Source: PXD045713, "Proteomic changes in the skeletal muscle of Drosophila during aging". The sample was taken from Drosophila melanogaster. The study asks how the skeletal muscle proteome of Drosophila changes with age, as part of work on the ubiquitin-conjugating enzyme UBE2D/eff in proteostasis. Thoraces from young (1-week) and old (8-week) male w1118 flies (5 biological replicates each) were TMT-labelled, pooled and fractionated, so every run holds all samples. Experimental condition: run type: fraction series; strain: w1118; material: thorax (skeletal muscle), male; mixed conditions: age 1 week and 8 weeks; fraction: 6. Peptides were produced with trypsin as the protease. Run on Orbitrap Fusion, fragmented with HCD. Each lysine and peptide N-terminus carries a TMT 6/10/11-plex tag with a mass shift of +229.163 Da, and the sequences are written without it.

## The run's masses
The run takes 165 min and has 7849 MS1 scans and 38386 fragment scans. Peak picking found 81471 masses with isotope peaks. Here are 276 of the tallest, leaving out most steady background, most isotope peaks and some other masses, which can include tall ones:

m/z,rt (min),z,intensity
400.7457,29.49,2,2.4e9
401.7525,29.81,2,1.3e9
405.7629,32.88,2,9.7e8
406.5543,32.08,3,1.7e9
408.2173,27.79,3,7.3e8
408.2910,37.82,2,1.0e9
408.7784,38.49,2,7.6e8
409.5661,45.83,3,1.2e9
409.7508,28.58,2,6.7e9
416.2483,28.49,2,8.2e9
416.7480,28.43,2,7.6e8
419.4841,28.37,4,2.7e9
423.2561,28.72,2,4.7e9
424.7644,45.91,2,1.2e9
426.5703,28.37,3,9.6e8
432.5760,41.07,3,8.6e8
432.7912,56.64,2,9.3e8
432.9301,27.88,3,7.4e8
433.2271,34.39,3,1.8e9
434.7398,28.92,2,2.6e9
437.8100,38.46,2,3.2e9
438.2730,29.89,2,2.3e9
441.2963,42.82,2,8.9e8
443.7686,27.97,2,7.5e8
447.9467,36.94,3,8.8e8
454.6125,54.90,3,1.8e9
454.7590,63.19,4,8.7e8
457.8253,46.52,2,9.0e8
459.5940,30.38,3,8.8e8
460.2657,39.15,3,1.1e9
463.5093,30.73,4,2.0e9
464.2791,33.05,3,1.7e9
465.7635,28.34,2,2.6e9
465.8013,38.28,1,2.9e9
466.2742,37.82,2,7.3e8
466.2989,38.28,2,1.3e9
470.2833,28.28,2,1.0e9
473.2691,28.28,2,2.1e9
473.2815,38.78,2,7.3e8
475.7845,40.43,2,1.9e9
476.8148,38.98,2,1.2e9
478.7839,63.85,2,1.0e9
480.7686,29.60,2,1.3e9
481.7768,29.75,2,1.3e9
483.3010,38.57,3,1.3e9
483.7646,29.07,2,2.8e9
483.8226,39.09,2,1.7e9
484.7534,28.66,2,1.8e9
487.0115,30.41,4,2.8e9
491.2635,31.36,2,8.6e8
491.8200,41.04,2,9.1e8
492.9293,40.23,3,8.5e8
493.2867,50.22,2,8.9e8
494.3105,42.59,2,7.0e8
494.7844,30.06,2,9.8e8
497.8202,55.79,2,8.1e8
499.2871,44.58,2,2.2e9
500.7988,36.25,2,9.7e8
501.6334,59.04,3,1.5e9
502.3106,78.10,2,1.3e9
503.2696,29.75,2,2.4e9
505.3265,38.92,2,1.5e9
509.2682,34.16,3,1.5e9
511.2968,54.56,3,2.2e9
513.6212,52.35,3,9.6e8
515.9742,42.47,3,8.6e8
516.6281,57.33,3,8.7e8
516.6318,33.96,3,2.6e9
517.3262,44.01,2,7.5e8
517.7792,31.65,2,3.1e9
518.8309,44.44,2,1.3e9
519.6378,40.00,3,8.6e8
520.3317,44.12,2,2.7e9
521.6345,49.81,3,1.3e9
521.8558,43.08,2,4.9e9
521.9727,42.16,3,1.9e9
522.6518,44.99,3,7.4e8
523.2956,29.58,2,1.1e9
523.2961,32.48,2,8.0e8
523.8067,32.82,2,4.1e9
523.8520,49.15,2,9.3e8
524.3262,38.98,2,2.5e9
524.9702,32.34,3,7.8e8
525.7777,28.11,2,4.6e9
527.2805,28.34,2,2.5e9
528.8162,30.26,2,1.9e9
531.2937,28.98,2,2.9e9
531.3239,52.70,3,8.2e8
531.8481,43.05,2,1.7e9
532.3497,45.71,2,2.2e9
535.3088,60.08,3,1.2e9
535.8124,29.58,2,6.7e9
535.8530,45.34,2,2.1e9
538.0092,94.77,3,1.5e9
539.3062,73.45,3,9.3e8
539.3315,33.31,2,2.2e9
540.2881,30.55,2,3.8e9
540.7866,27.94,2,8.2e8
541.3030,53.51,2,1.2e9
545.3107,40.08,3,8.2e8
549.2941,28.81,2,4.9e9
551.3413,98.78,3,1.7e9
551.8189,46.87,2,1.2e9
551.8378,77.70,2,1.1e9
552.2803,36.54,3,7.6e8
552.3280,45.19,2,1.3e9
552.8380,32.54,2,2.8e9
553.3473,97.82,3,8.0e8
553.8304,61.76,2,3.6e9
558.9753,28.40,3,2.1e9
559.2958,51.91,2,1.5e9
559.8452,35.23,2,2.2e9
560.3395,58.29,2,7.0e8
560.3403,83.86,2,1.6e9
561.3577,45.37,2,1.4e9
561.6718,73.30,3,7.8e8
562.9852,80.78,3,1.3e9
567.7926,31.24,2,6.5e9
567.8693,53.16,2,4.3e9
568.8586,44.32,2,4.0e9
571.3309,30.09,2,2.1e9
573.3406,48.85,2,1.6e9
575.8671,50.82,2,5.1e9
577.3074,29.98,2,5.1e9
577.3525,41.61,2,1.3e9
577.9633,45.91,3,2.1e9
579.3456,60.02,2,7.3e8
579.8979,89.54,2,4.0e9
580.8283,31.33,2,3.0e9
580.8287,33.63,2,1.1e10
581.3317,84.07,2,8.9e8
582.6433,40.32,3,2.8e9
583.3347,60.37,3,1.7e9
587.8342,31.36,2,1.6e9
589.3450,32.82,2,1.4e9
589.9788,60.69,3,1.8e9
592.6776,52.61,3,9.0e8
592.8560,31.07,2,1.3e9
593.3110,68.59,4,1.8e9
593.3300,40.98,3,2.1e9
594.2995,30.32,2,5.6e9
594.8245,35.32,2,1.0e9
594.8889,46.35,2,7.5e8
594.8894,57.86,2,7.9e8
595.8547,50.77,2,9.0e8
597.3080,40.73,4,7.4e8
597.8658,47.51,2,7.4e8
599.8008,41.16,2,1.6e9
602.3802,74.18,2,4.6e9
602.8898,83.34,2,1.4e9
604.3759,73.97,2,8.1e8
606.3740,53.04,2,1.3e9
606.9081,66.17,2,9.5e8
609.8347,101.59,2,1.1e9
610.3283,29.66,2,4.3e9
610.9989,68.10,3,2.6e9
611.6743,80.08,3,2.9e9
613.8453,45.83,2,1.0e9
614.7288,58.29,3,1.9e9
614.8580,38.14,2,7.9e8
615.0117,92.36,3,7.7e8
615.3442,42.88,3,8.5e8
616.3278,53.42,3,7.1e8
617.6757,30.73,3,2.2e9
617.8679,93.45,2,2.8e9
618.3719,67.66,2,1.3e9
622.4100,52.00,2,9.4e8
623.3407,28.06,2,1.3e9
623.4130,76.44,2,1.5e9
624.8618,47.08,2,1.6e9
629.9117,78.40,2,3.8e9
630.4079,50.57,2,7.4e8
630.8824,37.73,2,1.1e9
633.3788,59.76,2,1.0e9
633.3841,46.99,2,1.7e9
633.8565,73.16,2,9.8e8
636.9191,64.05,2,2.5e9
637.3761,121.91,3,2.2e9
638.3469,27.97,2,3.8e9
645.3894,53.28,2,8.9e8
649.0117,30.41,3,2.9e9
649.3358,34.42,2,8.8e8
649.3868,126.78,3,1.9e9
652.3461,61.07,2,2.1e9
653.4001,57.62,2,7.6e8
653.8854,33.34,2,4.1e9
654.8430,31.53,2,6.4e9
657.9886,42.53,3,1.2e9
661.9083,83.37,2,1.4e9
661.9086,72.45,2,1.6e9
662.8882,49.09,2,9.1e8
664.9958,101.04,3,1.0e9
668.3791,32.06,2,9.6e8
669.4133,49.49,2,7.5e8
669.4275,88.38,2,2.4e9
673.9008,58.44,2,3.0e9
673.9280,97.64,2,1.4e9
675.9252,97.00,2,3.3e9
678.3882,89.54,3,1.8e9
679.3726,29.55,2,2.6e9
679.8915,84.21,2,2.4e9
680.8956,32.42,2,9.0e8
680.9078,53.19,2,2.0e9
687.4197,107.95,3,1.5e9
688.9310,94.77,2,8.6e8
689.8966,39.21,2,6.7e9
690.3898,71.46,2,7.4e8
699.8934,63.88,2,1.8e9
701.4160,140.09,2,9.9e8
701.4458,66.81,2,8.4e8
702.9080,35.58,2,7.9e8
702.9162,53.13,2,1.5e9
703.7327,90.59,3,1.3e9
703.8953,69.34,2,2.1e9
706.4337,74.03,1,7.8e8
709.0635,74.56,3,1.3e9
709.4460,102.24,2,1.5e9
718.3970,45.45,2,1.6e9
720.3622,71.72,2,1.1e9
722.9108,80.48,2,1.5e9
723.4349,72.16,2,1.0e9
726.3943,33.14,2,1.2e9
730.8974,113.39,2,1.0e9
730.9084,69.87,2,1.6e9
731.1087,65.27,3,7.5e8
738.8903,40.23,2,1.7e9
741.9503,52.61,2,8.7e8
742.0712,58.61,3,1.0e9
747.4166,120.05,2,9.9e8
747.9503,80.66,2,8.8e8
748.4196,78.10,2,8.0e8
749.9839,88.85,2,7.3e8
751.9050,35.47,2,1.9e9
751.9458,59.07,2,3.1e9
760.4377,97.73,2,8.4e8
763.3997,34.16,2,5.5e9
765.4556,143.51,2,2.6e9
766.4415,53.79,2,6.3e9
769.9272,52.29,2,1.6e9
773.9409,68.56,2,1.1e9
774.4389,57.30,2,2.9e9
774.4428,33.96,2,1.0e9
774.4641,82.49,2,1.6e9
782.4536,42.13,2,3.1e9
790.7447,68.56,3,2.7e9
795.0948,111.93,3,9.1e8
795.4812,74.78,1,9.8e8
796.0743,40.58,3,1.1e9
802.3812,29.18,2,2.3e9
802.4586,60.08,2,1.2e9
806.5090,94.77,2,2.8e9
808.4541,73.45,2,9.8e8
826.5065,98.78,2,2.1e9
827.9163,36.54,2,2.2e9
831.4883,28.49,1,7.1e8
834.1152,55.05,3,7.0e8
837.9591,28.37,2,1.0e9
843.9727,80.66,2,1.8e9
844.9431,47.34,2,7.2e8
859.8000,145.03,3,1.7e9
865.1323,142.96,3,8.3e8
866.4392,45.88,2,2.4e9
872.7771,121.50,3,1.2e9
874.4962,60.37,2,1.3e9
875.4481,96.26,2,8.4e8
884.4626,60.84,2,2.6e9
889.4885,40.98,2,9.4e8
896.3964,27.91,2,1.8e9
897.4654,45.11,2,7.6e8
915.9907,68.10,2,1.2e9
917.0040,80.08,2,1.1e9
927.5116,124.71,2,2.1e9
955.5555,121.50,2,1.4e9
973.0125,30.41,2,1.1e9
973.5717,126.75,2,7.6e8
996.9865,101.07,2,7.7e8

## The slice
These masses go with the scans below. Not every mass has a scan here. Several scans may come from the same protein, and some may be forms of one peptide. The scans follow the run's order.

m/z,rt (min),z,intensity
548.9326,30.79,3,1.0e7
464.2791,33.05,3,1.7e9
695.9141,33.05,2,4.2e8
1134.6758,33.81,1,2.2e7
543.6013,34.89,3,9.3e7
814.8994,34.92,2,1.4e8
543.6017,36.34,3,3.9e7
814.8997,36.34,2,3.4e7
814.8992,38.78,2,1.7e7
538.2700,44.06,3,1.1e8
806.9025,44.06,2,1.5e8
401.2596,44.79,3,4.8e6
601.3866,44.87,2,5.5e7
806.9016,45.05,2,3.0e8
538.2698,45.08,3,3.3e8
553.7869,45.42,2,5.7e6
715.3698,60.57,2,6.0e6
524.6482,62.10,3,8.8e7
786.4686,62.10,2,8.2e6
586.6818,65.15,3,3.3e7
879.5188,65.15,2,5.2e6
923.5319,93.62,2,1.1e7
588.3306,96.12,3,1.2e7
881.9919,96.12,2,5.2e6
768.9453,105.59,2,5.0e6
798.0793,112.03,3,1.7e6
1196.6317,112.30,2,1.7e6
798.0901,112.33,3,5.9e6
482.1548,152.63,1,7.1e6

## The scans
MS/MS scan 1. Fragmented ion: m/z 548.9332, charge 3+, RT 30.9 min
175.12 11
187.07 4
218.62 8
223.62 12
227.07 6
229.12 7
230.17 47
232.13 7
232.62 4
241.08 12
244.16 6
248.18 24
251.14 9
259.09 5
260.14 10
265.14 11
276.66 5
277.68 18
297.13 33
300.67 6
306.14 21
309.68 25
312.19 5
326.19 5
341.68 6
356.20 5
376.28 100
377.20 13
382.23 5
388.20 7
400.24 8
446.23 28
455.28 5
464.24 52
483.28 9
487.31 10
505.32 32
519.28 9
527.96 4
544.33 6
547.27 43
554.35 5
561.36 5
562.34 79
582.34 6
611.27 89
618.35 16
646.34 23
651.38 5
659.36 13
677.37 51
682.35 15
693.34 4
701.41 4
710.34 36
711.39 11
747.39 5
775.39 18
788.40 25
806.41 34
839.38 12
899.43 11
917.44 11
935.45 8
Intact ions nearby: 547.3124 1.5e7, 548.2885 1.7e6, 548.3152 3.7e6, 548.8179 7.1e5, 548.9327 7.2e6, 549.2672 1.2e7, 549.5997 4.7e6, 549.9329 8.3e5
Rank 1: M[+15.9949]SM[+15.9949]VEEDGEK
Estimated probability: 0.99
From: Glycogen phosphorylase (Glyp, Q9XTL9)
Explained peaks: 376.28 [y1]; 611.27 [b3]; 562.34 [y3]; 464.24 [b2]; 677.37 [y4]; 230.17 [tag ion]; 547.27 [b3-CH4SO]; 710.34 [b4]; 806.41 [y5]; 505.32 [y2]; 446.23 [b2-H2O]; 788.40 [y5-H2O]; 646.34 [b4-CH4SO]; 775.39 [b5-CH4SO]; 682.35 [a4]; 377.20 [b1]; 659.36 [y4-H2O]; 241.08 [int EE-H2O]; 839.38 [b5]; 917.44 [y6-H2O]; 487.31 [y2-H2O]; 400.24 [b2-CH4SO]; 935.45 [y6]; 229.12 [int VE]; 544.33 [y3-H2O]; 244.16 [y2-H2O++]; 259.09 [int EE]; 187.07 [int GE]

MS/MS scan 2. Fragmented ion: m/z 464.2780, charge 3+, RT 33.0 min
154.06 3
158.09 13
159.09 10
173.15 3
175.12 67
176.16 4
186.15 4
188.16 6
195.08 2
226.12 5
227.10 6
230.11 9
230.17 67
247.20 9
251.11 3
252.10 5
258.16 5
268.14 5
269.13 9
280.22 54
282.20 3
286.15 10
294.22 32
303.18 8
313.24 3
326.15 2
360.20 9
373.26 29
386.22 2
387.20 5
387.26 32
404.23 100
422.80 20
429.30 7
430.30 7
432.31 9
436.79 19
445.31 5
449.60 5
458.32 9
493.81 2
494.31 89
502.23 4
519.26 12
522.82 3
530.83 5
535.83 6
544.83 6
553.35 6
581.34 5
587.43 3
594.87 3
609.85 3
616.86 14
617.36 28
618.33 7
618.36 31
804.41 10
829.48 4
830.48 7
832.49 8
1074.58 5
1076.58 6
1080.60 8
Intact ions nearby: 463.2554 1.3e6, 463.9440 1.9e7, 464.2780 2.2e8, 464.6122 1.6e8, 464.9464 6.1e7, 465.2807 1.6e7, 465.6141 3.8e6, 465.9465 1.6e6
Rank 1: KWVDTQR
Estimated probability: 0.99
From: Glycogen phosphorylase (Glyp, Q9XTL9)
Explained peaks: 404.23 [y3]; 494.31 [b4++]; 230.17 [tag ion]; 175.12 [y1]; 294.22 [b1++]; 387.26 [b2++]; 436.79 [b3++]; 158.09 [y1-NH3]; 519.26 [y4]; 286.15 [y2-NH3]; 159.09 [W immonium]; 804.41 [y6]; 230.11 [int TQ]; 303.18 [y2]; 618.33 [y5]; 544.83 [b5++]; 535.83 [b5-H2O++]; 387.20 [y3-NH3]; 502.23 [y4-NH3]; 587.43 [b1]; 386.22 [y3-H2O]

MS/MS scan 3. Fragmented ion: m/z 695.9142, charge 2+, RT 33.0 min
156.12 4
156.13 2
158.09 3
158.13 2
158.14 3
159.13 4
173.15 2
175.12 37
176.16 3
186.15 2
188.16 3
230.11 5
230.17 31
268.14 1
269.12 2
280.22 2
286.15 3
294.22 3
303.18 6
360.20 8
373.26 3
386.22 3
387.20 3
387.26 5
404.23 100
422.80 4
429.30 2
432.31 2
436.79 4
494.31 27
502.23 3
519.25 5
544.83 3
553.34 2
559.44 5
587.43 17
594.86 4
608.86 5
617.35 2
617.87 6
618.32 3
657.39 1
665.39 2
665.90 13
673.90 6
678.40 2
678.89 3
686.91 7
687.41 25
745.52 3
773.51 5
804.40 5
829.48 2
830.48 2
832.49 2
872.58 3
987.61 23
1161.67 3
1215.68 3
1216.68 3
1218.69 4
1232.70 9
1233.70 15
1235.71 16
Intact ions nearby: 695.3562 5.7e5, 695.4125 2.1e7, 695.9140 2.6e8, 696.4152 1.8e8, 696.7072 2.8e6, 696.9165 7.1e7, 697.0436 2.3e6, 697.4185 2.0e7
The same neutral mass as scan 2, in a different charge state and at about the same time. The peaks in common include scan 2's b4++, b5++, y1, y2, y3, y4, y5 and y6.
Rank 1: KWVDTQR
Estimated probability: 0.99
From: Glycogen phosphorylase (Glyp, Q9XTL9)
Explained peaks: 404.23 [y3]; 175.12 [y1]; 230.17 [tag ion]; 494.31 [b4++]; 687.41 [precursor-NH3++]; 987.61 [b4]; 587.43 [b1]; 686.91 [precursor-H2O++]; 303.18 [y2]; 559.44 [a1]; 804.40 [y6]; 608.86 [b6++]; 773.51 [b2]; 519.25 [y4]; 230.11 [int TQ]; 387.20 [y3-NH3]; 286.15 [y2-NH3]; 158.09 [y1-NH3]; 502.23 [y4-NH3]; 872.58 [b3]; 544.83 [b5++]; 745.52 [a2]; 386.22 [y3-H2O]; 618.32 [y5]

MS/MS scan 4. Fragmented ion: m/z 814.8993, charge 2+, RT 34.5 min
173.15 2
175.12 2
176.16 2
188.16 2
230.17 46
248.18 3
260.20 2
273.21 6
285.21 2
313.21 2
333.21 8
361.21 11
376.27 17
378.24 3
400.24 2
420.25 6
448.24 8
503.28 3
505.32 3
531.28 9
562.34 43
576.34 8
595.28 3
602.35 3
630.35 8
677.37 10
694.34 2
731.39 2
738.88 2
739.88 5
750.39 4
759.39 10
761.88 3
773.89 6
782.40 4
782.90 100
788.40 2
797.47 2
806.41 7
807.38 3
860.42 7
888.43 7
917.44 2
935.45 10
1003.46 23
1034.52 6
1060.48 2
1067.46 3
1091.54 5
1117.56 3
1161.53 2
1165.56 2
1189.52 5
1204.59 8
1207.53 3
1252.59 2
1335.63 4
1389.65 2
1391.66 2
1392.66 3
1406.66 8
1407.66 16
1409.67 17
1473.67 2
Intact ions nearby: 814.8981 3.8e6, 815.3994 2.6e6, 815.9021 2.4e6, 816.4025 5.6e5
Against scan 1, the neutral mass is about 15.99 Da lighter. Shared peaks include that scan's y1, y2, y3, y4, y5 and y6. Moved by the same mass: scan 1's b1 to 361.21, b2 to 448.24, b3 to 595.28, b4 to 694.34.
Rank 1: MSM[+15.9949]VEEDGEK
Estimated probability: 0.80
Other candidates: M[+15.9949]SMVEEDGEK [0.20]
From: Glycogen phosphorylase (Glyp, Q9XTL9)
Explained peaks (top candidate): 782.90 [precursor-CH4SO++]; 230.17 [tag ion]; 562.34 [y3]; 1003.46 [b7-CH4SO]; 376.27 [y1]; 361.21 [b1]; 759.39 [b5-CH4SO]; 935.45 [y6]; 677.37 [y4]; 531.28 [b3-CH4SO]; 1204.59 [y9-CH4SO]; 448.24 [b2]; 630.35 [b4-CH4SO]; 333.21 [a1]; 806.41 [y5]; 888.43 [b6-CH4SO]; 420.25 [a2]; 1034.52 [y7]; 1189.52 [b9-CH4SO]; 1117.56 [y8-CH4SO]; 595.28 [b3]; 505.32 [y2]; 1067.46 [b7]; 1060.48 [b8-CH4SO]; 917.44 [y6-H2O]; 788.40 [y5-H2O]; 694.34 [b4]

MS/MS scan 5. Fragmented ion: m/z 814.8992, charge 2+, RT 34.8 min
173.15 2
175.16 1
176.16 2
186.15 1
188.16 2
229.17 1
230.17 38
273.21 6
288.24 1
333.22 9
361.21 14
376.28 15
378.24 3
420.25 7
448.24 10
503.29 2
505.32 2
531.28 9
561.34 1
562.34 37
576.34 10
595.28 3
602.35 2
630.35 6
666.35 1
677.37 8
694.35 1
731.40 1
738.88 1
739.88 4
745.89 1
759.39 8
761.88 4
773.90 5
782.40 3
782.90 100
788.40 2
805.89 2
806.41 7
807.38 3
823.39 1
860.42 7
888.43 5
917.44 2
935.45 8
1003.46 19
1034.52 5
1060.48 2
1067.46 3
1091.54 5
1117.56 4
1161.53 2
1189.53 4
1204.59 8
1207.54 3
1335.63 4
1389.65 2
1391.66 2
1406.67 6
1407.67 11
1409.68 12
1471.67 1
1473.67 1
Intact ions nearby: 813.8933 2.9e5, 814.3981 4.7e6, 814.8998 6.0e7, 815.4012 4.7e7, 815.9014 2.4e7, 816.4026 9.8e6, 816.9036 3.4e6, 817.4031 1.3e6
Against scan 1, this peptide measures about 15.99 Da lighter. Shared peaks include scan 1's y1, y2, y3, y4, y5 and y6. Moved by the same mass: that scan's b1 to 361.21, b2 to 448.24, b3 to 595.28, b4 to 694.35, b5 to 823.39.
Rank 1: MSM[+15.9949]VEEDGEK
Estimated probability: 0.99
From: Glycogen phosphorylase (Glyp, Q9XTL9)
Explained peaks: 782.90 [precursor-CH4SO++]; 230.17 [tag ion]; 562.34 [y3]; 1003.46 [b7-CH4SO]; 376.28 [y1]; 361.21 [b1]; 448.24 [b2]; 531.28 [b3-CH4SO]; 333.22 [a1]; 935.45 [y6]; 1204.59 [y9-CH4SO]; 759.39 [b5-CH4SO]; 677.37 [y4]; 806.41 [y5]; 420.25 [a2]; 630.35 [b4-CH4SO]; 1034.52 [y7]; 888.43 [b6-CH4SO]; 1189.53 [b9-CH4SO]; 1117.56 [y8-CH4SO]; 595.28 [b3]; 1067.46 [b7]; 1060.48 [b8-CH4SO]; 505.32 [y2]; 805.89 [precursor-H2O++]; 788.40 [y5-H2O]; 917.44 [y6-H2O]; 823.39 [b5]; 694.35 [b4]; 666.35 [a4]

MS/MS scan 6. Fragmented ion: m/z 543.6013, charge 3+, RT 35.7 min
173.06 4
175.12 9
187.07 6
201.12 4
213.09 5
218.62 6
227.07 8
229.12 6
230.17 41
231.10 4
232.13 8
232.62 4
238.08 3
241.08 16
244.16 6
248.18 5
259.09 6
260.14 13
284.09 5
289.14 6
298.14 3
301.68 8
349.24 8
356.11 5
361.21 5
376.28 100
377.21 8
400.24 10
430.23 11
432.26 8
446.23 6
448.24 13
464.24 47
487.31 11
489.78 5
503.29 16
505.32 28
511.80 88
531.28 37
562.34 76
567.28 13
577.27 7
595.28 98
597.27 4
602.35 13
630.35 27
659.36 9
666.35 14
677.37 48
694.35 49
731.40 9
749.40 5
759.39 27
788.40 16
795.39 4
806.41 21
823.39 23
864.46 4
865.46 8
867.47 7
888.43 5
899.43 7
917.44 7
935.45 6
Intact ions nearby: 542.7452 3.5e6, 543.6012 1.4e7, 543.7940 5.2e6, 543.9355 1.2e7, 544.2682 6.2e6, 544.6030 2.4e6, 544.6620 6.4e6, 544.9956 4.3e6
The same neutral mass as scan 5, in a different charge state. A modification may sit on another residue here, which would move the fragments between the two sites. The peaks in common include that scan's b4, b5, y1, y2, y3, y4, y5 and y6.
Rank 1: M[+15.9949]SMVEEDGEK
Estimated probability: 0.60
Other candidates: MSM[+15.9949]VEEDGEK [0.40]
From: Glycogen phosphorylase (Glyp, Q9XTL9)
Explained peaks (top candidate): 376.28 [y1]; 595.28 [b3]; 562.34 [y3]; 694.35 [b4]; 677.37 [y4]; 464.24 [b2]; 230.17 [tag ion]; 531.28 [b3-CH4SO]; 505.32 [y2]; 759.39 [b5-CH4SO]; 630.35 [b4-CH4SO]; 823.39 [b5]; 806.41 [y5]; 788.40 [y5-H2O]; 241.08 [int EE-H2O]; 666.35 [a4]; 567.28 [a3]; 487.31 [y2-H2O]; 400.24 [b2-CH4SO]; 659.36 [y4-H2O]; 377.21 [b1]; 917.44 [y6-H2O]; 577.27 [b3-H2O]; 244.16 [y2-H2O++]; 935.45 [y6]; 229.12 [int VE]; 259.09 [int EE]; 187.07 [int GE]; 446.23 [b2-H2O]; 888.43 [b6-CH4SO]; 795.39 [a5]; 173.06 [int DG]; 231.10 [int EE-CO]; 201.12 [int VE-CO]

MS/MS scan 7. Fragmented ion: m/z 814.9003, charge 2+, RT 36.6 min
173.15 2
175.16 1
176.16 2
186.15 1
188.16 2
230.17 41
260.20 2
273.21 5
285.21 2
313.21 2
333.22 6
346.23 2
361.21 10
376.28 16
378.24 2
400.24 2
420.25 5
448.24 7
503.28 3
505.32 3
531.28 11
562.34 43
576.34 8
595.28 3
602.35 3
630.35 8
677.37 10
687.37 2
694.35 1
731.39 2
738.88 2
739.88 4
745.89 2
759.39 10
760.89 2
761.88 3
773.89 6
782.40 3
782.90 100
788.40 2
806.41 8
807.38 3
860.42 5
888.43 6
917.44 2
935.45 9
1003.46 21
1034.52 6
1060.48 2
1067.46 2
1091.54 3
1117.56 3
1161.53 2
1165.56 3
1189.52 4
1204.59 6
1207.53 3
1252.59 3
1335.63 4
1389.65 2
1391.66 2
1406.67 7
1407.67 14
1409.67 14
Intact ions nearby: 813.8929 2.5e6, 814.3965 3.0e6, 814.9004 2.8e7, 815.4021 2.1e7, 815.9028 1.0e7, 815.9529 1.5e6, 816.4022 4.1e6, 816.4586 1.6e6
Same precursor as scan 5, but 2 min later. Recurring here: scan 5's b7, y1, y2, y3, y4, y5, y6 and y7.
Rank 1: MSM[+15.9949]VEEDGEK
Estimated probability: 0.75
Other candidates: M[+15.9949]SMVEEDGEK [0.25]
From: Glycogen phosphorylase (Glyp, Q9XTL9)
Explained peaks (top candidate): 782.90 [precursor-CH4SO++]; 562.34 [y3]; 230.17 [tag ion]; 1003.46 [b7-CH4SO]; 376.28 [y1]; 531.28 [b3-CH4SO]; 361.21 [b1]; 677.37 [y4]; 759.39 [b5-CH4SO]; 935.45 [y6]; 806.41 [y5]; 630.35 [b4-CH4SO]; 448.24 [b2]; 888.43 [b6-CH4SO]; 1204.59 [y9-CH4SO]; 333.22 [a1]; 1034.52 [y7]; 420.25 [a2]; 1189.52 [b9-CH4SO]; 595.28 [b3]; 1117.56 [y8-CH4SO]; 505.32 [y2]; 1060.48 [b8-CH4SO]; 1067.46 [b7]; 917.44 [y6-H2O]; 788.40 [y5-H2O]; 694.35 [b4]

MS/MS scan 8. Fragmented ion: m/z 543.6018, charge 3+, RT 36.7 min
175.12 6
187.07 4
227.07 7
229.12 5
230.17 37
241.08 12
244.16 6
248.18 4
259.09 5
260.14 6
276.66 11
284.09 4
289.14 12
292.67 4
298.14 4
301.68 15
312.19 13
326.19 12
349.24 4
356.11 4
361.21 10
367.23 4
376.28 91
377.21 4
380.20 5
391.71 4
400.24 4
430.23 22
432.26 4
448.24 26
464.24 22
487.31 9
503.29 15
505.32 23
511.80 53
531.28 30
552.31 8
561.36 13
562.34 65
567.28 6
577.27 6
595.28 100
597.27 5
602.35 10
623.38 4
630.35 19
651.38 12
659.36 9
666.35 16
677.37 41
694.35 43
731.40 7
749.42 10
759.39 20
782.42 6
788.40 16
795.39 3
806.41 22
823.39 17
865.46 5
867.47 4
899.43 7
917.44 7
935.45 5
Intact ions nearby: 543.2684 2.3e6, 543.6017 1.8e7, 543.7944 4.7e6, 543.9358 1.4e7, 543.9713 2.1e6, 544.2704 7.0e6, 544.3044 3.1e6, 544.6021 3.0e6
Same neutral mass as scan 5, at another charge, but 2 min later. Shared peaks include that scan's b4, b5, y1, y2, y3, y4, y5 and y6.
Rank 1: MSM[+15.9949]VEEDGEK
Estimated probability: 0.90
Other candidates: M[+15.9949]SMVEEDGEK [0.05]
From: Glycogen phosphorylase (Glyp, Q9XTL9)
Explained peaks (top candidate): 595.28 [b3]; 376.28 [y1]; 562.34 [y3]; 694.35 [b4]; 677.37 [y4]; 230.17 [tag ion]; 531.28 [b3-CH4SO]; 448.24 [b2]; 505.32 [y2]; 430.23 [b2-H2O]; 806.41 [y5]; 759.39 [b5-CH4SO]; 630.35 [b4-CH4SO]; 823.39 [b5]; 666.35 [a4]; 788.40 [y5-H2O]; 241.08 [int EE-H2O]; 361.21 [b1]; 487.31 [y2-H2O]; 659.36 [y4-H2O]; 917.44 [y6-H2O]; 567.28 [a3]; 577.27 [b3-H2O]; 244.16 [y2-H2O++]; 229.12 [int VE]; 935.45 [y6]; 259.09 [int EE]; 187.07 [int GE]; 795.39 [a5]

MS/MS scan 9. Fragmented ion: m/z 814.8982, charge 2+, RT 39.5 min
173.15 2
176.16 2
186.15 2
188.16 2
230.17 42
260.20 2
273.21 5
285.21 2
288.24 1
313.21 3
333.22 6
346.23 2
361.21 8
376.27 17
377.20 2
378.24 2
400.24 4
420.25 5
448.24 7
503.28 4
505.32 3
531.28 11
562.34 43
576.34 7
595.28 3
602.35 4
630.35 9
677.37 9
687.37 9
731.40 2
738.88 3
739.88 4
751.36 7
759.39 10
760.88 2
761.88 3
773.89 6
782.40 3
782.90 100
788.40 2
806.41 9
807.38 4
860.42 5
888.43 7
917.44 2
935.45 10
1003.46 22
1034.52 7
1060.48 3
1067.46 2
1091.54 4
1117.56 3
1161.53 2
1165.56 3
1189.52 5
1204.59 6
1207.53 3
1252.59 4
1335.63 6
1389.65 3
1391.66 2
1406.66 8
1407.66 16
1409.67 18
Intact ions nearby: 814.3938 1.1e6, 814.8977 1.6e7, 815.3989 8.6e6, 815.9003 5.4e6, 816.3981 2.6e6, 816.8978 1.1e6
Same neutral mass as scan 8, in a different charge state, but 3 min later. A modification may sit on another residue here, which would move the fragments between the two sites. Recurring here: that scan's b3, y1, y2, y3, y4, y5 and y6.
Rank 1: M[+15.9949]SMVEEDGEK
Estimated probability: 0.80
Other candidates: MSM[+15.9949]VEEDGEK [0.15]
From: Glycogen phosphorylase (Glyp, Q9XTL9)
Explained peaks (top candidate): 782.90 [precursor-CH4SO++]; 562.34 [y3]; 230.17 [tag ion]; 1003.46 [b7-CH4SO]; 376.27 [y1]; 531.28 [b3-CH4SO]; 759.39 [b5-CH4SO]; 935.45 [y6]; 677.37 [y4]; 630.35 [b4-CH4SO]; 806.41 [y5]; 888.43 [b6-CH4SO]; 1034.52 [y7]; 1189.52 [b9-CH4SO]; 400.24 [b2-CH4SO]; 1252.59 [y9]; 595.28 [b3]; 1165.56 [y8]; 1060.48 [b8-CH4SO]; 505.32 [y2]; 1067.46 [b7]; 377.20 [b1]; 917.44 [y6-H2O]; 788.40 [y5-H2O]

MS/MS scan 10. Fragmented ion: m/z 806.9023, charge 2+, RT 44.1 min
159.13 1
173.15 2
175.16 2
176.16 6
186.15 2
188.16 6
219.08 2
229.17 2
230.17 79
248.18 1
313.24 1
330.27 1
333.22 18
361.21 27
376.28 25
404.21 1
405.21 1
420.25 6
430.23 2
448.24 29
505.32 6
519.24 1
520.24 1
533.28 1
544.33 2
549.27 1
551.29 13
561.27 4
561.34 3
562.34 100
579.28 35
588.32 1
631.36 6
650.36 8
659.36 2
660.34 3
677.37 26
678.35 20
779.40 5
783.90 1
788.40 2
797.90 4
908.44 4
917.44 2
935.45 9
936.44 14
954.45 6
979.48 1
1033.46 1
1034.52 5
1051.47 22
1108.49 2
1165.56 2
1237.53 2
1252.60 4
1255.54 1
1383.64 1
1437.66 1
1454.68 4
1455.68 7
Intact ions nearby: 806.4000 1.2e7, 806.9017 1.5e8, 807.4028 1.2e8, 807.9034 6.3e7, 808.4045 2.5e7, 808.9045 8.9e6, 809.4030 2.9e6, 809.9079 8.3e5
Relative to scan 8, this peptide measures about 15.99 Da lighter. The peaks in common include that scan's b1, b2, y1, y2, y3, y4 and y6. Shifted by that mass: that scan's b3 to 579.28, b4 to 678.35.
Rank 1: MSMVEEDGEK
Estimated probability: 0.99
From: Glycogen phosphorylase (Glyp, Q9XTL9)
Explained peaks: 562.34 [y3]; 230.17 [tag ion]; 579.28 [b3]; 448.24 [b2]; 361.21 [b1]; 677.37 [y4]; 376.28 [y1]; 1051.47 [b7]; 678.35 [b4]; 333.22 [a1]; 936.44 [b6]; 551.29 [a3]; 935.45 [y6]; 650.36 [a4]; 420.25 [a2]; 505.32 [y2]; 1034.52 [y7]; 908.44 [a6]; 561.27 [b3-H2O]; 1252.60 [y9]; 797.90 [precursor-H2O++]; 660.34 [b4-H2O]; 430.23 [b2-H2O]; 788.40 [y5-H2O]; 917.44 [y6-H2O]; 219.08 [int SM]; 1237.53 [b9]; 1165.56 [y8]; 659.36 [y4-H2O]; 1108.49 [b8]; 544.33 [y3-H2O]; 1033.46 [b7-H2O]

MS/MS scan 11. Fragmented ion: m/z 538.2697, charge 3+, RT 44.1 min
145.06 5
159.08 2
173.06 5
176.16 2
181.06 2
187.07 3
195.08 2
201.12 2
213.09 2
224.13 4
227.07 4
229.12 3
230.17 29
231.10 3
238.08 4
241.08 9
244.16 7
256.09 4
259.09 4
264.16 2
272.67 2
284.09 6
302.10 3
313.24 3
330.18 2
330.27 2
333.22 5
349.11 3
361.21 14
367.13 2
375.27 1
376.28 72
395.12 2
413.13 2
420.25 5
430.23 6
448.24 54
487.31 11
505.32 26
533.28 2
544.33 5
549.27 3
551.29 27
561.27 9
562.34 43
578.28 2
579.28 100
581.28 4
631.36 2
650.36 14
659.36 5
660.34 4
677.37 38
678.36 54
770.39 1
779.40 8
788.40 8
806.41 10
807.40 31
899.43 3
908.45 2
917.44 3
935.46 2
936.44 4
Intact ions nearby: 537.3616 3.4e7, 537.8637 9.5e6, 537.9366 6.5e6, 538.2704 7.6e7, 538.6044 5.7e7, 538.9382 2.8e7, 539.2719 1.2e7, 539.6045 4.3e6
Same neutral mass as scan 10, at another charge and at about the same time. Shared peaks include scan 10's b3, b4, b6, y1, y2, y3, y4 and y6.
Rank 1: MSMVEEDGEK
Estimated probability: 0.99
From: Glycogen phosphorylase (Glyp, Q9XTL9)
Explained peaks: 579.28 [b3]; 376.28 [y1]; 678.36 [b4]; 448.24 [b2]; 562.34 [y3]; 677.37 [y4]; 807.40 [b5]; 230.17 [tag ion]; 551.29 [a3]; 505.32 [y2]; 361.21 [b1]; 650.36 [a4]; 487.31 [y2-H2O]; 806.41 [y5]; 561.27 [b3-H2O]; 241.08 [int EE-H2O]; 788.40 [y5-H2O]; 779.40 [a5]; 244.16 [y2-H2O++]; 430.23 [b2-H2O]; 284.09 [int EDG-H2O]; 659.36 [y4-H2O]; 420.25 [a2]; 544.33 [y3-H2O]; 333.22 [a1]; 145.06 [int DG-CO]; 173.06 [int DG]; 259.09 [int EE]; 936.44 [b6]; 660.34 [b4-H2O]; 231.10 [int EE-CO]; 302.10 [int EDG]; 187.07 [int GE]; 917.44 [y6-H2O]; 229.12 [int VE]; 330.18 [y4-H2O++]; 935.46 [y6]; 908.45 [a6]; 159.08 [int GE-CO]; 272.67 [y3-H2O++]; 201.12 [int VE-CO]

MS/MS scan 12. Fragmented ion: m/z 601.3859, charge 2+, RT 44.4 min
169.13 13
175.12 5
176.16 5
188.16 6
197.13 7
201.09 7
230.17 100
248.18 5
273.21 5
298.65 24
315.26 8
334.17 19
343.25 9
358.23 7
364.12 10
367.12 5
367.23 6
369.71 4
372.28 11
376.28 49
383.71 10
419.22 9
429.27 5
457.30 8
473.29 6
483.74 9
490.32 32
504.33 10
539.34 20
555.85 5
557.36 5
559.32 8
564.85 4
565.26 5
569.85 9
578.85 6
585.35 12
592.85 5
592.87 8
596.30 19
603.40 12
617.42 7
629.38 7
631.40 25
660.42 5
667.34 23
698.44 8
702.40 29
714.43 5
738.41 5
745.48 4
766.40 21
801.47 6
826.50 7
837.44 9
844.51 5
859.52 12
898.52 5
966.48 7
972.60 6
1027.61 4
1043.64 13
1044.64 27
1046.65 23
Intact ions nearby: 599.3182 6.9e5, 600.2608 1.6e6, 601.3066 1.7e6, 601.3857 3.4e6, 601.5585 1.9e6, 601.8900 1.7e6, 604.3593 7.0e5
Rank 1: QALGLNK
Estimated probability: 0.99
From: Rho GTPase-activating protein 68F (RhoGAP68F, Q9VTU3)
Explained peaks: 230.17 [tag ion]; 376.28 [y1]; 490.32 [y2]; 603.40 [y3]; 592.87 [precursor-NH3++]; 826.50 [b6]; 358.23 [b1]; 473.29 [y2-NH3]; 429.27 [b2]; 660.42 [y4]

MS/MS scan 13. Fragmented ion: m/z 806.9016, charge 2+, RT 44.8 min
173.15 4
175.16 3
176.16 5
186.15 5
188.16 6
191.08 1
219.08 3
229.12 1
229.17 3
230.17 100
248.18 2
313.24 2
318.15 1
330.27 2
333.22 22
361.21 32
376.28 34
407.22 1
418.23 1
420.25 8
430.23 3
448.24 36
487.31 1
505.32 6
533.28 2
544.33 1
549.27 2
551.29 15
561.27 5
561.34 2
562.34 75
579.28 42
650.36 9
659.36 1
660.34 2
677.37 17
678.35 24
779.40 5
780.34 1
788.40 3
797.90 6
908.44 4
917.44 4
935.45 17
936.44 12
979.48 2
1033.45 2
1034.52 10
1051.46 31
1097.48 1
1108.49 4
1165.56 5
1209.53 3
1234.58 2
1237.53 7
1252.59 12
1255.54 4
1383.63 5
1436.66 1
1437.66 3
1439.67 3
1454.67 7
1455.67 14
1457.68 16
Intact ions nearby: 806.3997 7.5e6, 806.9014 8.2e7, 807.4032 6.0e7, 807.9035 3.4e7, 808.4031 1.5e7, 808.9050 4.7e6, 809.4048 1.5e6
Same neutral mass as scan 11, at another charge. The peaks in common include scan 11's b3, b4, b6, y1, y2, y3, y4 and y6.
Rank 1: MSMVEEDGEK
Estimated probability: 0.99
From: Glycogen phosphorylase (Glyp, Q9XTL9)
Explained peaks: 230.17 [tag ion]; 562.34 [y3]; 579.28 [b3]; 448.24 [b2]; 376.28 [y1]; 361.21 [b1]; 1051.46 [b7]; 678.35 [b4]; 333.22 [a1]; 935.45 [y6]; 677.37 [y4]; 551.29 [a3]; 936.44 [b6]; 1252.59 [y9]; 1034.52 [y7]; 650.36 [a4]; 420.25 [a2]; 1237.53 [b9]; 505.32 [y2]; 797.90 [precursor-H2O++]; 561.27 [b3-H2O]; 1165.56 [y8]; 1108.49 [b8]; 917.44 [y6-H2O]; 908.44 [a6]; 788.40 [y5-H2O]; 1209.53 [a9]; 430.23 [b2-H2O]; 219.08 [int SM]; 1033.45 [b7-H2O]; 1234.58 [y9-H2O]; 660.34 [b4-H2O]; 544.33 [y3-H2O]; 318.15 [int SMV]; 659.36 [y4-H2O]; 191.08 [int SM-CO]; 229.12 [int VE]; 487.31 [y2-H2O]

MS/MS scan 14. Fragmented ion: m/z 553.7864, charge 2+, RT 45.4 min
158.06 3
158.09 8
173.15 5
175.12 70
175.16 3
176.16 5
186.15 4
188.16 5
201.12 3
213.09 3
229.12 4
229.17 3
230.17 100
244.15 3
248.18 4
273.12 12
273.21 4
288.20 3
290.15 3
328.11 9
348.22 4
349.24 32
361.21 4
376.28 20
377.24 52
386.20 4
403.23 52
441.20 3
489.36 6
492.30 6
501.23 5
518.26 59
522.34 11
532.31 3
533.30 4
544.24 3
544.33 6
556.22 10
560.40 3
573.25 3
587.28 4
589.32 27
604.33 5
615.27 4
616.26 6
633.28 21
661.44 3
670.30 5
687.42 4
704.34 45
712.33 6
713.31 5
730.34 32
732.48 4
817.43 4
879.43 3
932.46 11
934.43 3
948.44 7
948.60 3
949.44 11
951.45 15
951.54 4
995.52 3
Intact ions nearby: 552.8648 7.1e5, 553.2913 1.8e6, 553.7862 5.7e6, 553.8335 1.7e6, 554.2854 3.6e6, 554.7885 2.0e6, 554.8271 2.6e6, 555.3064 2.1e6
Rank 1: FPDDLDR
Estimated probability: 0.99
From: Glycogen phosphorylase (Glyp, Q9XTL9)
Explained peaks: 230.17 [tag ion]; 175.12 [y1]; 518.26 [y4]; 403.23 [y3]; 377.24 [b1]; 704.34 [b4]; 730.34 [y6]; 349.24 [a1]; 589.32 [b3]; 633.28 [y5]; 273.12 [y2-NH3]; 932.46 [b6]; 556.22 [int PDDLD]; 328.11 [int PDD]; 158.09 [y1-NH3]; 712.33 [y6-H2O]; 616.26 [y5-NH3]; 501.23 [y4-NH3]; 713.31 [y6-NH3]; 817.43 [b5]; 229.12 [int DL]; 386.20 [y3-NH3]; 615.27 [y5-H2O]; 290.15 [y2]; 201.12 [int DL-CO]; 441.20 [int PDDL]; 213.09 [int PD]

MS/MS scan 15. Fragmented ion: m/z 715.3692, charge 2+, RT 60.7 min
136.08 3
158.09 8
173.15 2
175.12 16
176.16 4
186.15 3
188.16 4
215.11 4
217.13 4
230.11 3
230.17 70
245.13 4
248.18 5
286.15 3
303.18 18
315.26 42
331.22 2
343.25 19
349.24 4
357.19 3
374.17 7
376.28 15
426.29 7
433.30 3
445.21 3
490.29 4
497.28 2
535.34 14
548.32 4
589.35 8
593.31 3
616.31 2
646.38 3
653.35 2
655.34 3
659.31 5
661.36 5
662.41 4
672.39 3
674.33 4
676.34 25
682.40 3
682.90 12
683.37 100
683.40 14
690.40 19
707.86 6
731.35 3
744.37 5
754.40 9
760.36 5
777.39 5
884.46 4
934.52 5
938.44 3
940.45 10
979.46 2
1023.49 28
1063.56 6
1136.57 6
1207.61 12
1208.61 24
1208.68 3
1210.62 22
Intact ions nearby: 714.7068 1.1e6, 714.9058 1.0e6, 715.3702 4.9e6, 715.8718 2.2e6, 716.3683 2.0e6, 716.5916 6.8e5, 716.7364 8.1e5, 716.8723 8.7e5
Rank 1: IM[+15.9949]YTPFEAGR
Estimated probability: 0.99
From: Filamin-A (cher, Q9VEN1)
Explained peaks: 683.37 [precursor-CH4SO++]; 230.17 [tag ion]; 315.26 [a1]; 1023.49 [y9-CH4SO]; 676.34 [y6]; 343.25 [b1]; 690.40 [b4-CH4SO]; 303.18 [y3]; 175.12 [y1]; 940.45 [y8]; 754.40 [b4]; 589.35 [b3-CH4SO]; 158.09 [y1-NH3]; 374.17 [int PFE]; 426.29 [b2-CH4SO]; 1063.56 [b7-CH4SO]; 760.36 [y7-NH3]; 777.39 [y7]; 659.31 [y6-NH3]; 934.52 [b6-CH4SO]; 215.11 [y2-NH3]; 490.29 [b2]; 286.15 [y3-NH3]; 136.08 [Y immonium]; 445.21 [int PFEA]; 653.35 [b3]

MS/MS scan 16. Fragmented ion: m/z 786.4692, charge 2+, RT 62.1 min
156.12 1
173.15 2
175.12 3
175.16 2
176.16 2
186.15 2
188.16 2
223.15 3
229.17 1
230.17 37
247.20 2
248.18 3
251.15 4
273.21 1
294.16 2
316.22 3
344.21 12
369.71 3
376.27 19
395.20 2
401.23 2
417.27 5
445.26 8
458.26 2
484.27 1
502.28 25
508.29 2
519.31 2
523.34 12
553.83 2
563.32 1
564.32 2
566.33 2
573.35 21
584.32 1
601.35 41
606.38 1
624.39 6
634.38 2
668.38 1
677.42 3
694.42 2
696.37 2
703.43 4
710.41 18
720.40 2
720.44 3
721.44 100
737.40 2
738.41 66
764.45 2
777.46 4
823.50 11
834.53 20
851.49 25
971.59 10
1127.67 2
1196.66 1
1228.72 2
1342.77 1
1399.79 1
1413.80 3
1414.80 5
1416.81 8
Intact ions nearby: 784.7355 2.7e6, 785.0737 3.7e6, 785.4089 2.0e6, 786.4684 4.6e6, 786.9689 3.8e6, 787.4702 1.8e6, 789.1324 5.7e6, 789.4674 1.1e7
Rank 1: NTGVHLPTFK
Estimated probability: 0.99
From: Filamin-A (cher, Q9VEN1)
Explained peaks: 721.44 [y4]; 738.41 [b5]; 601.35 [b4]; 230.17 [tag ion]; 502.28 [b3]; 851.49 [b6]; 573.35 [a4]; 834.53 [y5]; 376.27 [y1]; 710.41 [a5]; 344.21 [b1]; 523.34 [y2]; 823.50 [a6]; 971.59 [y6]; 445.26 [b2]; 624.39 [y3]; 417.27 [a2]; 703.43 [y4-H2O]; 251.15 [int HL]; 777.46 [precursor-H2O++]; 316.22 [a1]; 369.71 [b5++]; 223.15 [int HL-CO]; 1127.67 [y8]; 720.40 [b5-H2O]; 1228.72 [y9]; 294.16 [int GVH]; 395.20 [int TGVH]; 1196.66 [b9]; 484.27 [b3-H2O]; 584.32 [b4-NH3]; 606.38 [y3-H2O]

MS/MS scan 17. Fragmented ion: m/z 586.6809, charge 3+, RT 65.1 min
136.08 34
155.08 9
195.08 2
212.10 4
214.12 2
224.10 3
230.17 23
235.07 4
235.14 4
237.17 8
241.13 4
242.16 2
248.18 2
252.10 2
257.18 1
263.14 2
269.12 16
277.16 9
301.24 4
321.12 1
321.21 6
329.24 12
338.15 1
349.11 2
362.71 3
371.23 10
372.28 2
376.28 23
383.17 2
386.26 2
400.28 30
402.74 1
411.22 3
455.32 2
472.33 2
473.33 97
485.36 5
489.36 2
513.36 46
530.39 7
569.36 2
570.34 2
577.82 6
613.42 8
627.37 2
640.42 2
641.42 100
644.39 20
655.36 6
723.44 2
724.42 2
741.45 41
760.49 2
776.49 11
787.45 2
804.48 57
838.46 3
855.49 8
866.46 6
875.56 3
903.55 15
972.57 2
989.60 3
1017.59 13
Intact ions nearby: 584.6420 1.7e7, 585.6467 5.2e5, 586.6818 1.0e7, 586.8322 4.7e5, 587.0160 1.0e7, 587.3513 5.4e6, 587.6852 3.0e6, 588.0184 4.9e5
Rank 1: VAIQYVNPGNPK
Estimated probability: 0.99
From: Protein Rae1 (Rae1, Q9W2E7)
Explained peaks: 641.42 [b4]; 473.33 [y2]; 804.48 [b5]; 513.36 [b3]; 741.45 [y5]; 136.08 [Y immonium]; 400.28 [b2]; 376.28 [y1]; 230.17 [tag ion]; 644.39 [y4]; 269.12 [int NPG]; 903.55 [b6]; 1017.59 [b7]; 329.24 [b1]; 776.49 [a5]; 371.23 [y5++]; 155.08 [int PG]; 613.42 [a4]; 855.49 [y6]; 237.17 [y2++]; 485.36 [a3]; 301.24 [a1]; 235.14 [int YV-CO]; 212.10 [int NP]; 362.71 [y5-NH3++]; 838.46 [y6-NH3]; 875.56 [a6]; 989.60 [a7]; 214.12 [int VN]; 570.34 [y3-NH3]; 724.42 [y5-NH3]; 372.28 [a2]; 569.36 [y3-H2O]; 383.17 [int NPGN]; 455.32 [y2-H2O]; 263.14 [int YV]; 787.45 [b5-NH3]; 627.37 [y4-NH3]

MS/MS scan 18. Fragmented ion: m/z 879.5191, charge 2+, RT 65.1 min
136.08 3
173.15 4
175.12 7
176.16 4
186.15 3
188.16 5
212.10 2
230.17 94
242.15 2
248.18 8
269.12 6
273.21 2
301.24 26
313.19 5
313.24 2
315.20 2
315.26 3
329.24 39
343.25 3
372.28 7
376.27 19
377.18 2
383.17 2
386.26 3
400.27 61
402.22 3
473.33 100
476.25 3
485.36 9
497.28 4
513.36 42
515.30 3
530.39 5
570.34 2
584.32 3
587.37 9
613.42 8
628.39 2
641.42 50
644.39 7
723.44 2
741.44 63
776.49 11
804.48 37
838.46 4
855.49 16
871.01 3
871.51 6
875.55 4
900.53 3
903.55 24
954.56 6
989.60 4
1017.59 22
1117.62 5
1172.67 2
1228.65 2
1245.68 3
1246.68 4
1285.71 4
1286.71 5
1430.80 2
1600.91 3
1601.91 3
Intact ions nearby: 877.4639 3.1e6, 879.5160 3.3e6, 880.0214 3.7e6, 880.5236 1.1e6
The same neutral mass as scan 17, in a different charge state and at about the same time. Recurring here: scan 17's b5, b6, b7, y1, y2, y4, y5 and y6.
Rank 1: VAIQYVNPGNPK
Estimated probability: 0.99
From: Protein Rae1 (Rae1, Q9W2E7)
Explained peaks: 473.33 [y2]; 230.17 [tag ion]; 741.44 [y5]; 400.27 [b2]; 641.42 [b4]; 513.36 [b3]; 329.24 [b1]; 804.48 [b5]; 301.24 [a1]; 903.55 [b6]; 1017.59 [b7]; 376.27 [y1]; 855.49 [y6]; 776.49 [a5]; 485.36 [a3]; 587.37 [y3]; 613.42 [a4]; 372.28 [a2]; 644.39 [y4]; 269.12 [int NPG]; 871.51 [precursor-NH3++ isotope]; 954.56 [y7]; 1117.62 [y8]; 1286.71 [b10 isotope]; 313.19 [int AIQ]; 838.46 [y6-NH3]; 875.55 [a6]; 1285.71 [b10]; 989.60 [a7]; 1246.68 [y9 isotope]; 871.01 [precursor-NH3++]; 1245.68 [y9]; 136.08 [Y immonium]; 476.25 [int AIQY]; 1228.65 [y9-NH3]; 383.17 [int NPGN]; 570.34 [y3-NH3]; 242.15 [int IQ]; 212.10 [int NP]; 377.18 [int YVN]

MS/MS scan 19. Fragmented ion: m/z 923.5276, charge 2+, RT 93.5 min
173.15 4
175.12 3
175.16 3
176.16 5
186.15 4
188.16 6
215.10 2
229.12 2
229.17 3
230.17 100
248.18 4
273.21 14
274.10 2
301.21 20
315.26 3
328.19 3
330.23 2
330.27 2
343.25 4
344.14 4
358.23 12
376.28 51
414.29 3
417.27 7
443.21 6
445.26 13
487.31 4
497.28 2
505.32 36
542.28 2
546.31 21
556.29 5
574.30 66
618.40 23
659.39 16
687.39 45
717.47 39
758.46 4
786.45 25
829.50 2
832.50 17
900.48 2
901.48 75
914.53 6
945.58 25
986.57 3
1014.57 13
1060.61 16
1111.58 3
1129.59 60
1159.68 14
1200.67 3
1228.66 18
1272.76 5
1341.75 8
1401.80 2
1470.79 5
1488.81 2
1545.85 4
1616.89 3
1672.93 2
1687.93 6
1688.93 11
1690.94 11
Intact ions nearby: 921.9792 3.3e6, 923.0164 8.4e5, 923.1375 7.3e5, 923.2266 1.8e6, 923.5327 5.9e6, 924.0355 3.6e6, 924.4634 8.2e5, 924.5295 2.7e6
Rank 1: AGSEIVDIDVIEK
Estimated probability: 0.99
From: Filamin-A (cher, Q9VEN1)
Explained peaks: 230.17 [tag ion]; 901.48 [b7]; 574.30 [b4]; 1129.59 [b9]; 376.28 [y1]; 687.39 [b5]; 717.47 [y4]; 505.32 [y2]; 786.45 [b6]; 945.58 [y6]; 618.40 [y3]; 546.31 [a4]; 301.21 [b1]; 1228.66 [b10]; 832.50 [y5]; 1060.61 [y7]; 659.39 [a5]; 273.21 [a1]; 1159.68 [y8]; 445.26 [b3]; 1014.57 [b8]; 358.23 [b2]; 1341.75 [b11]; 417.27 [a3]; 914.53 [precursor-H2O++]; 443.21 [int VDID]; 1272.76 [y9]; 1470.79 [b12]; 556.29 [b4-H2O]; 1545.85 [y12]; 344.14 [int DID]; 758.46 [a6]; 487.31 [y2-H2O]; 1111.58 [b9-H2O]; 328.19 [int IVD]; 986.57 [a8]; 1200.67 [a10]; 229.12 [int DI]; 330.23 [a2]; 1401.80 [y10]; 215.10 [int VD]; 274.10 [int GSE]

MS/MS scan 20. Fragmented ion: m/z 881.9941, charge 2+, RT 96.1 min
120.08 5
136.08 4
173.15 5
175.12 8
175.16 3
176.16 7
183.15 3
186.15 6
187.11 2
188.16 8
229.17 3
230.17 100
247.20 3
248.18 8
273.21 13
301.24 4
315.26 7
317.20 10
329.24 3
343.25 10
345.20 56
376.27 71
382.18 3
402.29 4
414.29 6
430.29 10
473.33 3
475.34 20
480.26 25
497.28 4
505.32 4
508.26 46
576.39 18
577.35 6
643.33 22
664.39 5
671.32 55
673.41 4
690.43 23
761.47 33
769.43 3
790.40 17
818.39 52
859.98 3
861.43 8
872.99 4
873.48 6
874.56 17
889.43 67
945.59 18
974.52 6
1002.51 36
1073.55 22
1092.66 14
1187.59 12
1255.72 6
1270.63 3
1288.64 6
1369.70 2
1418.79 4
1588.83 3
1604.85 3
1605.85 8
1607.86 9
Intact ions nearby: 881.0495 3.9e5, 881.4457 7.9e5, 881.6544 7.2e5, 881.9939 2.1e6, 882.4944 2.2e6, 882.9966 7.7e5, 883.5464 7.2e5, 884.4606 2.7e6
Rank 1: DYYFALANTVK
Estimated probability: 0.99
From: Glycogen phosphorylase (Glyp, Q9XTL9)
Explained peaks: 230.17 [tag ion]; 376.27 [y1]; 889.43 [b5]; 345.20 [b1]; 671.32 [b3]; 818.39 [b4]; 508.26 [b2]; 1002.51 [b6]; 761.47 [y5]; 480.26 [a2]; 690.43 [y4]; 643.33 [a3]; 1073.55 [b7]; 475.34 [y2]; 576.39 [y3]; 945.59 [y7]; 874.56 [y6]; 790.40 [a4]; 1092.66 [y8]; 1187.59 [b8]; 317.20 [a1]; 861.43 [a5]; 1255.72 [y9]; 873.48 [precursor-NH3++]; 974.52 [a6]; 1288.64 [b9]; 120.08 [F immonium]; 1418.79 [y10]; 136.08 [Y immonium]; 872.99 [precursor-H2O++]; 673.41 [y4-NH3]; 382.18 [int YFA]; 1270.63 [b9-H2O]; 1369.70 [b10-H2O]

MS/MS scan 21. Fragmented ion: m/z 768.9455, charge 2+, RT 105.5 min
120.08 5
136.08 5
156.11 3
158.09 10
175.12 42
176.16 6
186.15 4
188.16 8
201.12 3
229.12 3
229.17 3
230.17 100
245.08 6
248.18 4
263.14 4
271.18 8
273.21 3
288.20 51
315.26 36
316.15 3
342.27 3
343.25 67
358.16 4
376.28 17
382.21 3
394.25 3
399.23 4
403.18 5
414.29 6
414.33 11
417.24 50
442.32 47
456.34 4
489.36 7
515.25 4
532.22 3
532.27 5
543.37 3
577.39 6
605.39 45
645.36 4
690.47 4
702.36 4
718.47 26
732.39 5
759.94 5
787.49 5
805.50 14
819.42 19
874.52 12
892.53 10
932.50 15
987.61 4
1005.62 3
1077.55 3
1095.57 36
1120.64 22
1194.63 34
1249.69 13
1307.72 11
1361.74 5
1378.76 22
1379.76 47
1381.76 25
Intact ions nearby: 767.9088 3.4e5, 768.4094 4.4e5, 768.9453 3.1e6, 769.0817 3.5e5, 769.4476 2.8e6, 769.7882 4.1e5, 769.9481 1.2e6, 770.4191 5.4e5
Rank 1: LVYISSLDELR
Estimated probability: 0.99
From: Rho GTPase-activating protein 68F (RhoGAP68F, Q9VTU3)
Explained peaks: 230.17 [tag ion]; 343.25 [b1]; 288.20 [y2]; 417.24 [y3]; 442.32 [b2]; 605.39 [b3]; 175.12 [y1]; 1095.57 [y9]; 315.26 [a1]; 1194.63 [y10]; 718.47 [b4]; 1120.64 [b8]; 819.42 [y7]; 932.50 [y8]; 805.50 [b5]; 1249.69 [b9]; 874.52 [b6-H2O]; 414.33 [a2]; 892.53 [b6]; 158.09 [y1-NH3]; 271.18 [y2-NH3]; 577.39 [a3]; 245.08 [int DE]; 136.08 [Y immonium]; 732.39 [y6]; 759.94 [precursor-H2O++]; 787.49 [b5-H2O]; 403.18 [int SSLD]; 532.27 [y4]; 399.23 [y3-H2O]; 690.47 [a4]; 263.14 [int VY]; 645.36 [y5]; 515.25 [y4-NH3]; 358.16 [int LDE]; 987.61 [b7-H2O]; 201.12 [int IS]; 316.15 [int SLD]; 1077.55 [y9-H2O]; 1005.62 [b7]; 229.12 [int LD]

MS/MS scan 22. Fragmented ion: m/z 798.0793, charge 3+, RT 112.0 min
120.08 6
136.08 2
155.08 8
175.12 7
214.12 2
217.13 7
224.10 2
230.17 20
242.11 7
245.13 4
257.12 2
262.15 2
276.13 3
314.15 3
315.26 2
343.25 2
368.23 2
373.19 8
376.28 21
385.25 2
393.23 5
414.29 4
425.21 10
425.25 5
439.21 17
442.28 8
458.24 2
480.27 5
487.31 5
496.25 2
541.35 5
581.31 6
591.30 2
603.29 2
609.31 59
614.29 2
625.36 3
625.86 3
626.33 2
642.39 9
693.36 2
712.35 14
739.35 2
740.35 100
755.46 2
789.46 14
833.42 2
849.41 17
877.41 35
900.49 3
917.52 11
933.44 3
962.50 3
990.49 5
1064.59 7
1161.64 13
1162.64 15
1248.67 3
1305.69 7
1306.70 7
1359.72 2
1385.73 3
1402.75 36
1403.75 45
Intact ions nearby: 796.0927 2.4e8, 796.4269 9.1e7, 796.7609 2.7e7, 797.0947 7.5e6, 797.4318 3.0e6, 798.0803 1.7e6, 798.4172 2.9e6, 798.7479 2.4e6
Rank 1: YSEMHIPGSPFQFTVGPLR
Estimated probability: 0.99
From: Filamin-A (cher, Q9VEN1)
Explained peaks: 740.35 [b4]; 609.31 [b3]; 1403.75 [y13 isotope]; 1402.75 [y13]; 877.41 [b5]; 230.17 [tag ion]; 439.21 [b5++]; 849.41 [a5]; 1162.64 [y10 isotope]; 712.35 [a4]; 789.46 [y7]; 1161.64 [y10]; 917.52 [y8]; 642.39 [y6]; 442.28 [y4]; 155.08 [int PG]; 373.19 [int PFQ]; 242.11 [int PGS]; 1064.59 [y9]; 1306.70 [y12 isotope]; 1305.69 [y12]; 175.12 [y1]; 217.13 [int PF-CO]; 581.31 [a3]; 120.08 [F immonium]; 425.25 [y4-NH3]; 541.35 [y5]; 990.49 [b6]; 393.23 [b1]; 480.27 [b2]; 245.13 [int PF]; 1385.73 [y13-NH3]; 962.50 [a6]; 1248.67 [y11]; 625.36 [y6-NH3]; 900.49 [y8-NH3]; 276.13 [int FQ]; 385.25 [y3]; 591.30 [b3-H2O]; 368.23 [y3-NH3]; 224.10 [int PGS-H2O]; 693.36 [y13-NH3++]; 614.29 [int PGSPFQ]; 136.08 [Y immonium]

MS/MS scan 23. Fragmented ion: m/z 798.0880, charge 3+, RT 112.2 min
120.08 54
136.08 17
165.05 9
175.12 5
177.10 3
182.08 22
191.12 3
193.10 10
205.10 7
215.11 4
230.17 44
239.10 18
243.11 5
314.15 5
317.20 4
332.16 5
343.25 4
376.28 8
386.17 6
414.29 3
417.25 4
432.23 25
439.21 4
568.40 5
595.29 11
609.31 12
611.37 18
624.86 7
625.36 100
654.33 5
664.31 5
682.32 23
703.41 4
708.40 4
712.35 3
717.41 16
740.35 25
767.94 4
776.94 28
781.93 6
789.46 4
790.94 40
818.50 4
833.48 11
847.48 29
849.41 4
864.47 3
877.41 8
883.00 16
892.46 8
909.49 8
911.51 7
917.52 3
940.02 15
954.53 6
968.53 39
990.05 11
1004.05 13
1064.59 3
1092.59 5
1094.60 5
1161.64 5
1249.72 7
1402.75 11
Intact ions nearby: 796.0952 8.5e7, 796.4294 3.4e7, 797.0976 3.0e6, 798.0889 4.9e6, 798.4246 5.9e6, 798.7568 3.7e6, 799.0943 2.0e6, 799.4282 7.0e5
Same precursor as scan 22 and at about the same time. Recurring here: that scan's b5, b5++, y1, y7, y8, y9, y10 and y13.
Rank 1: YSEMHIPGSPFQFTVGPLR
Estimated probability: 0.90
From: Filamin-A (cher, Q9VEN1)
Explained peaks: 625.36 [y6-NH3]; 120.08 [F immonium]; 230.17 [tag ion]; 740.35 [b4]; 136.08 [Y immonium]; 609.31 [b3]; 1402.75 [y13]; 892.46 [y16++]; 877.41 [b5]; 314.15 [int SPF-H2O]; 332.16 [int SPF]; 175.12 [y1]; 1161.64 [y10]; 439.21 [b5++]; 849.41 [a5]; 789.46 [y7]; 917.52 [y8]; 712.35 [a4]; 1064.59 [y9]

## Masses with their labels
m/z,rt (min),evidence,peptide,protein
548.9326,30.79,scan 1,M[+15.9949]SM[+15.9949]VEEDGEK,Glyp
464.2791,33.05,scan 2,KWVDTQR,Glyp
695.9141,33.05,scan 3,KWVDTQR,Glyp
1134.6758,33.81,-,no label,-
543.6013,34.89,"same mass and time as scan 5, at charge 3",MSM[+15.9949]VEEDGEK,Glyp
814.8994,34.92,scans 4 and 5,MSM[+15.9949]VEEDGEK,Glyp
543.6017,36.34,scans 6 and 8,MSM[+15.9949]VEEDGEK (site uncertain),Glyp
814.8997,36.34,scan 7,MSM[+15.9949]VEEDGEK (site uncertain),Glyp
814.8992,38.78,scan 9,M[+15.9949]SMVEEDGEK (site uncertain),Glyp
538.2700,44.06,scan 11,MSMVEEDGEK,Glyp
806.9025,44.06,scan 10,MSMVEEDGEK,Glyp
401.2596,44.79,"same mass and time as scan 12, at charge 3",QALGLNK,RhoGAP68F
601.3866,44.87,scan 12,QALGLNK,RhoGAP68F
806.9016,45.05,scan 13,MSMVEEDGEK,Glyp
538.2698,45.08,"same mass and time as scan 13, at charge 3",MSMVEEDGEK,Glyp
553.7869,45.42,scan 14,FPDDLDR,Glyp
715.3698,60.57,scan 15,IM[+15.9949]YTPFEAGR,cher
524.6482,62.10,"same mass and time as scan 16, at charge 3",NTGVHLPTFK,cher
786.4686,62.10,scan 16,NTGVHLPTFK,cher
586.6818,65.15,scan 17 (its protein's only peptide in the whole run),VAIQYVNPGNPK,Rae1 (rests on one peptide)
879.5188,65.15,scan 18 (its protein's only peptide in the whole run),VAIQYVNPGNPK,Rae1 (rests on one peptide)
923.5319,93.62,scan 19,AGSEIVDIDVIEK,cher
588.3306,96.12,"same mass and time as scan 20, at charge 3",DYYFALANTVK,Glyp
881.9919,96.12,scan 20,DYYFALANTVK,Glyp
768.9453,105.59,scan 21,LVYISSLDELR,RhoGAP68F
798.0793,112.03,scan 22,YSEMHIPGSPFQFTVGPLR,cher
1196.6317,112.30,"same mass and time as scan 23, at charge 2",YSEMHIPGSPFQFTVGPLR,cher
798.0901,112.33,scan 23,YSEMHIPGSPFQFTVGPLR,cher
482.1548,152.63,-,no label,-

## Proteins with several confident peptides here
- Scans 1, 2, 3, 4, 5, 6, 7, 8, 9, 10, 11, 13, 14 and 20: 4 peptides of Glycogen phosphorylase (Glyp, Q9XTL9). These scans cover residues 51-61, 215-221, 419-425 and 429-438 of its 844 residues.
- Scans 12 and 21: 2 peptides of Rho GTPase-activating protein 68F (RhoGAP68F, Q9VTU3). These scans cover residues 212-229 of its 476 residues.
- Scans 15, 16, 19, 22 and 23: 4 peptides of Filamin-A (cher, Q9VEN1). These scans cover residues 899-908, 1264-1276, 1782-1800 and 2109-2118 of its 2210 residues.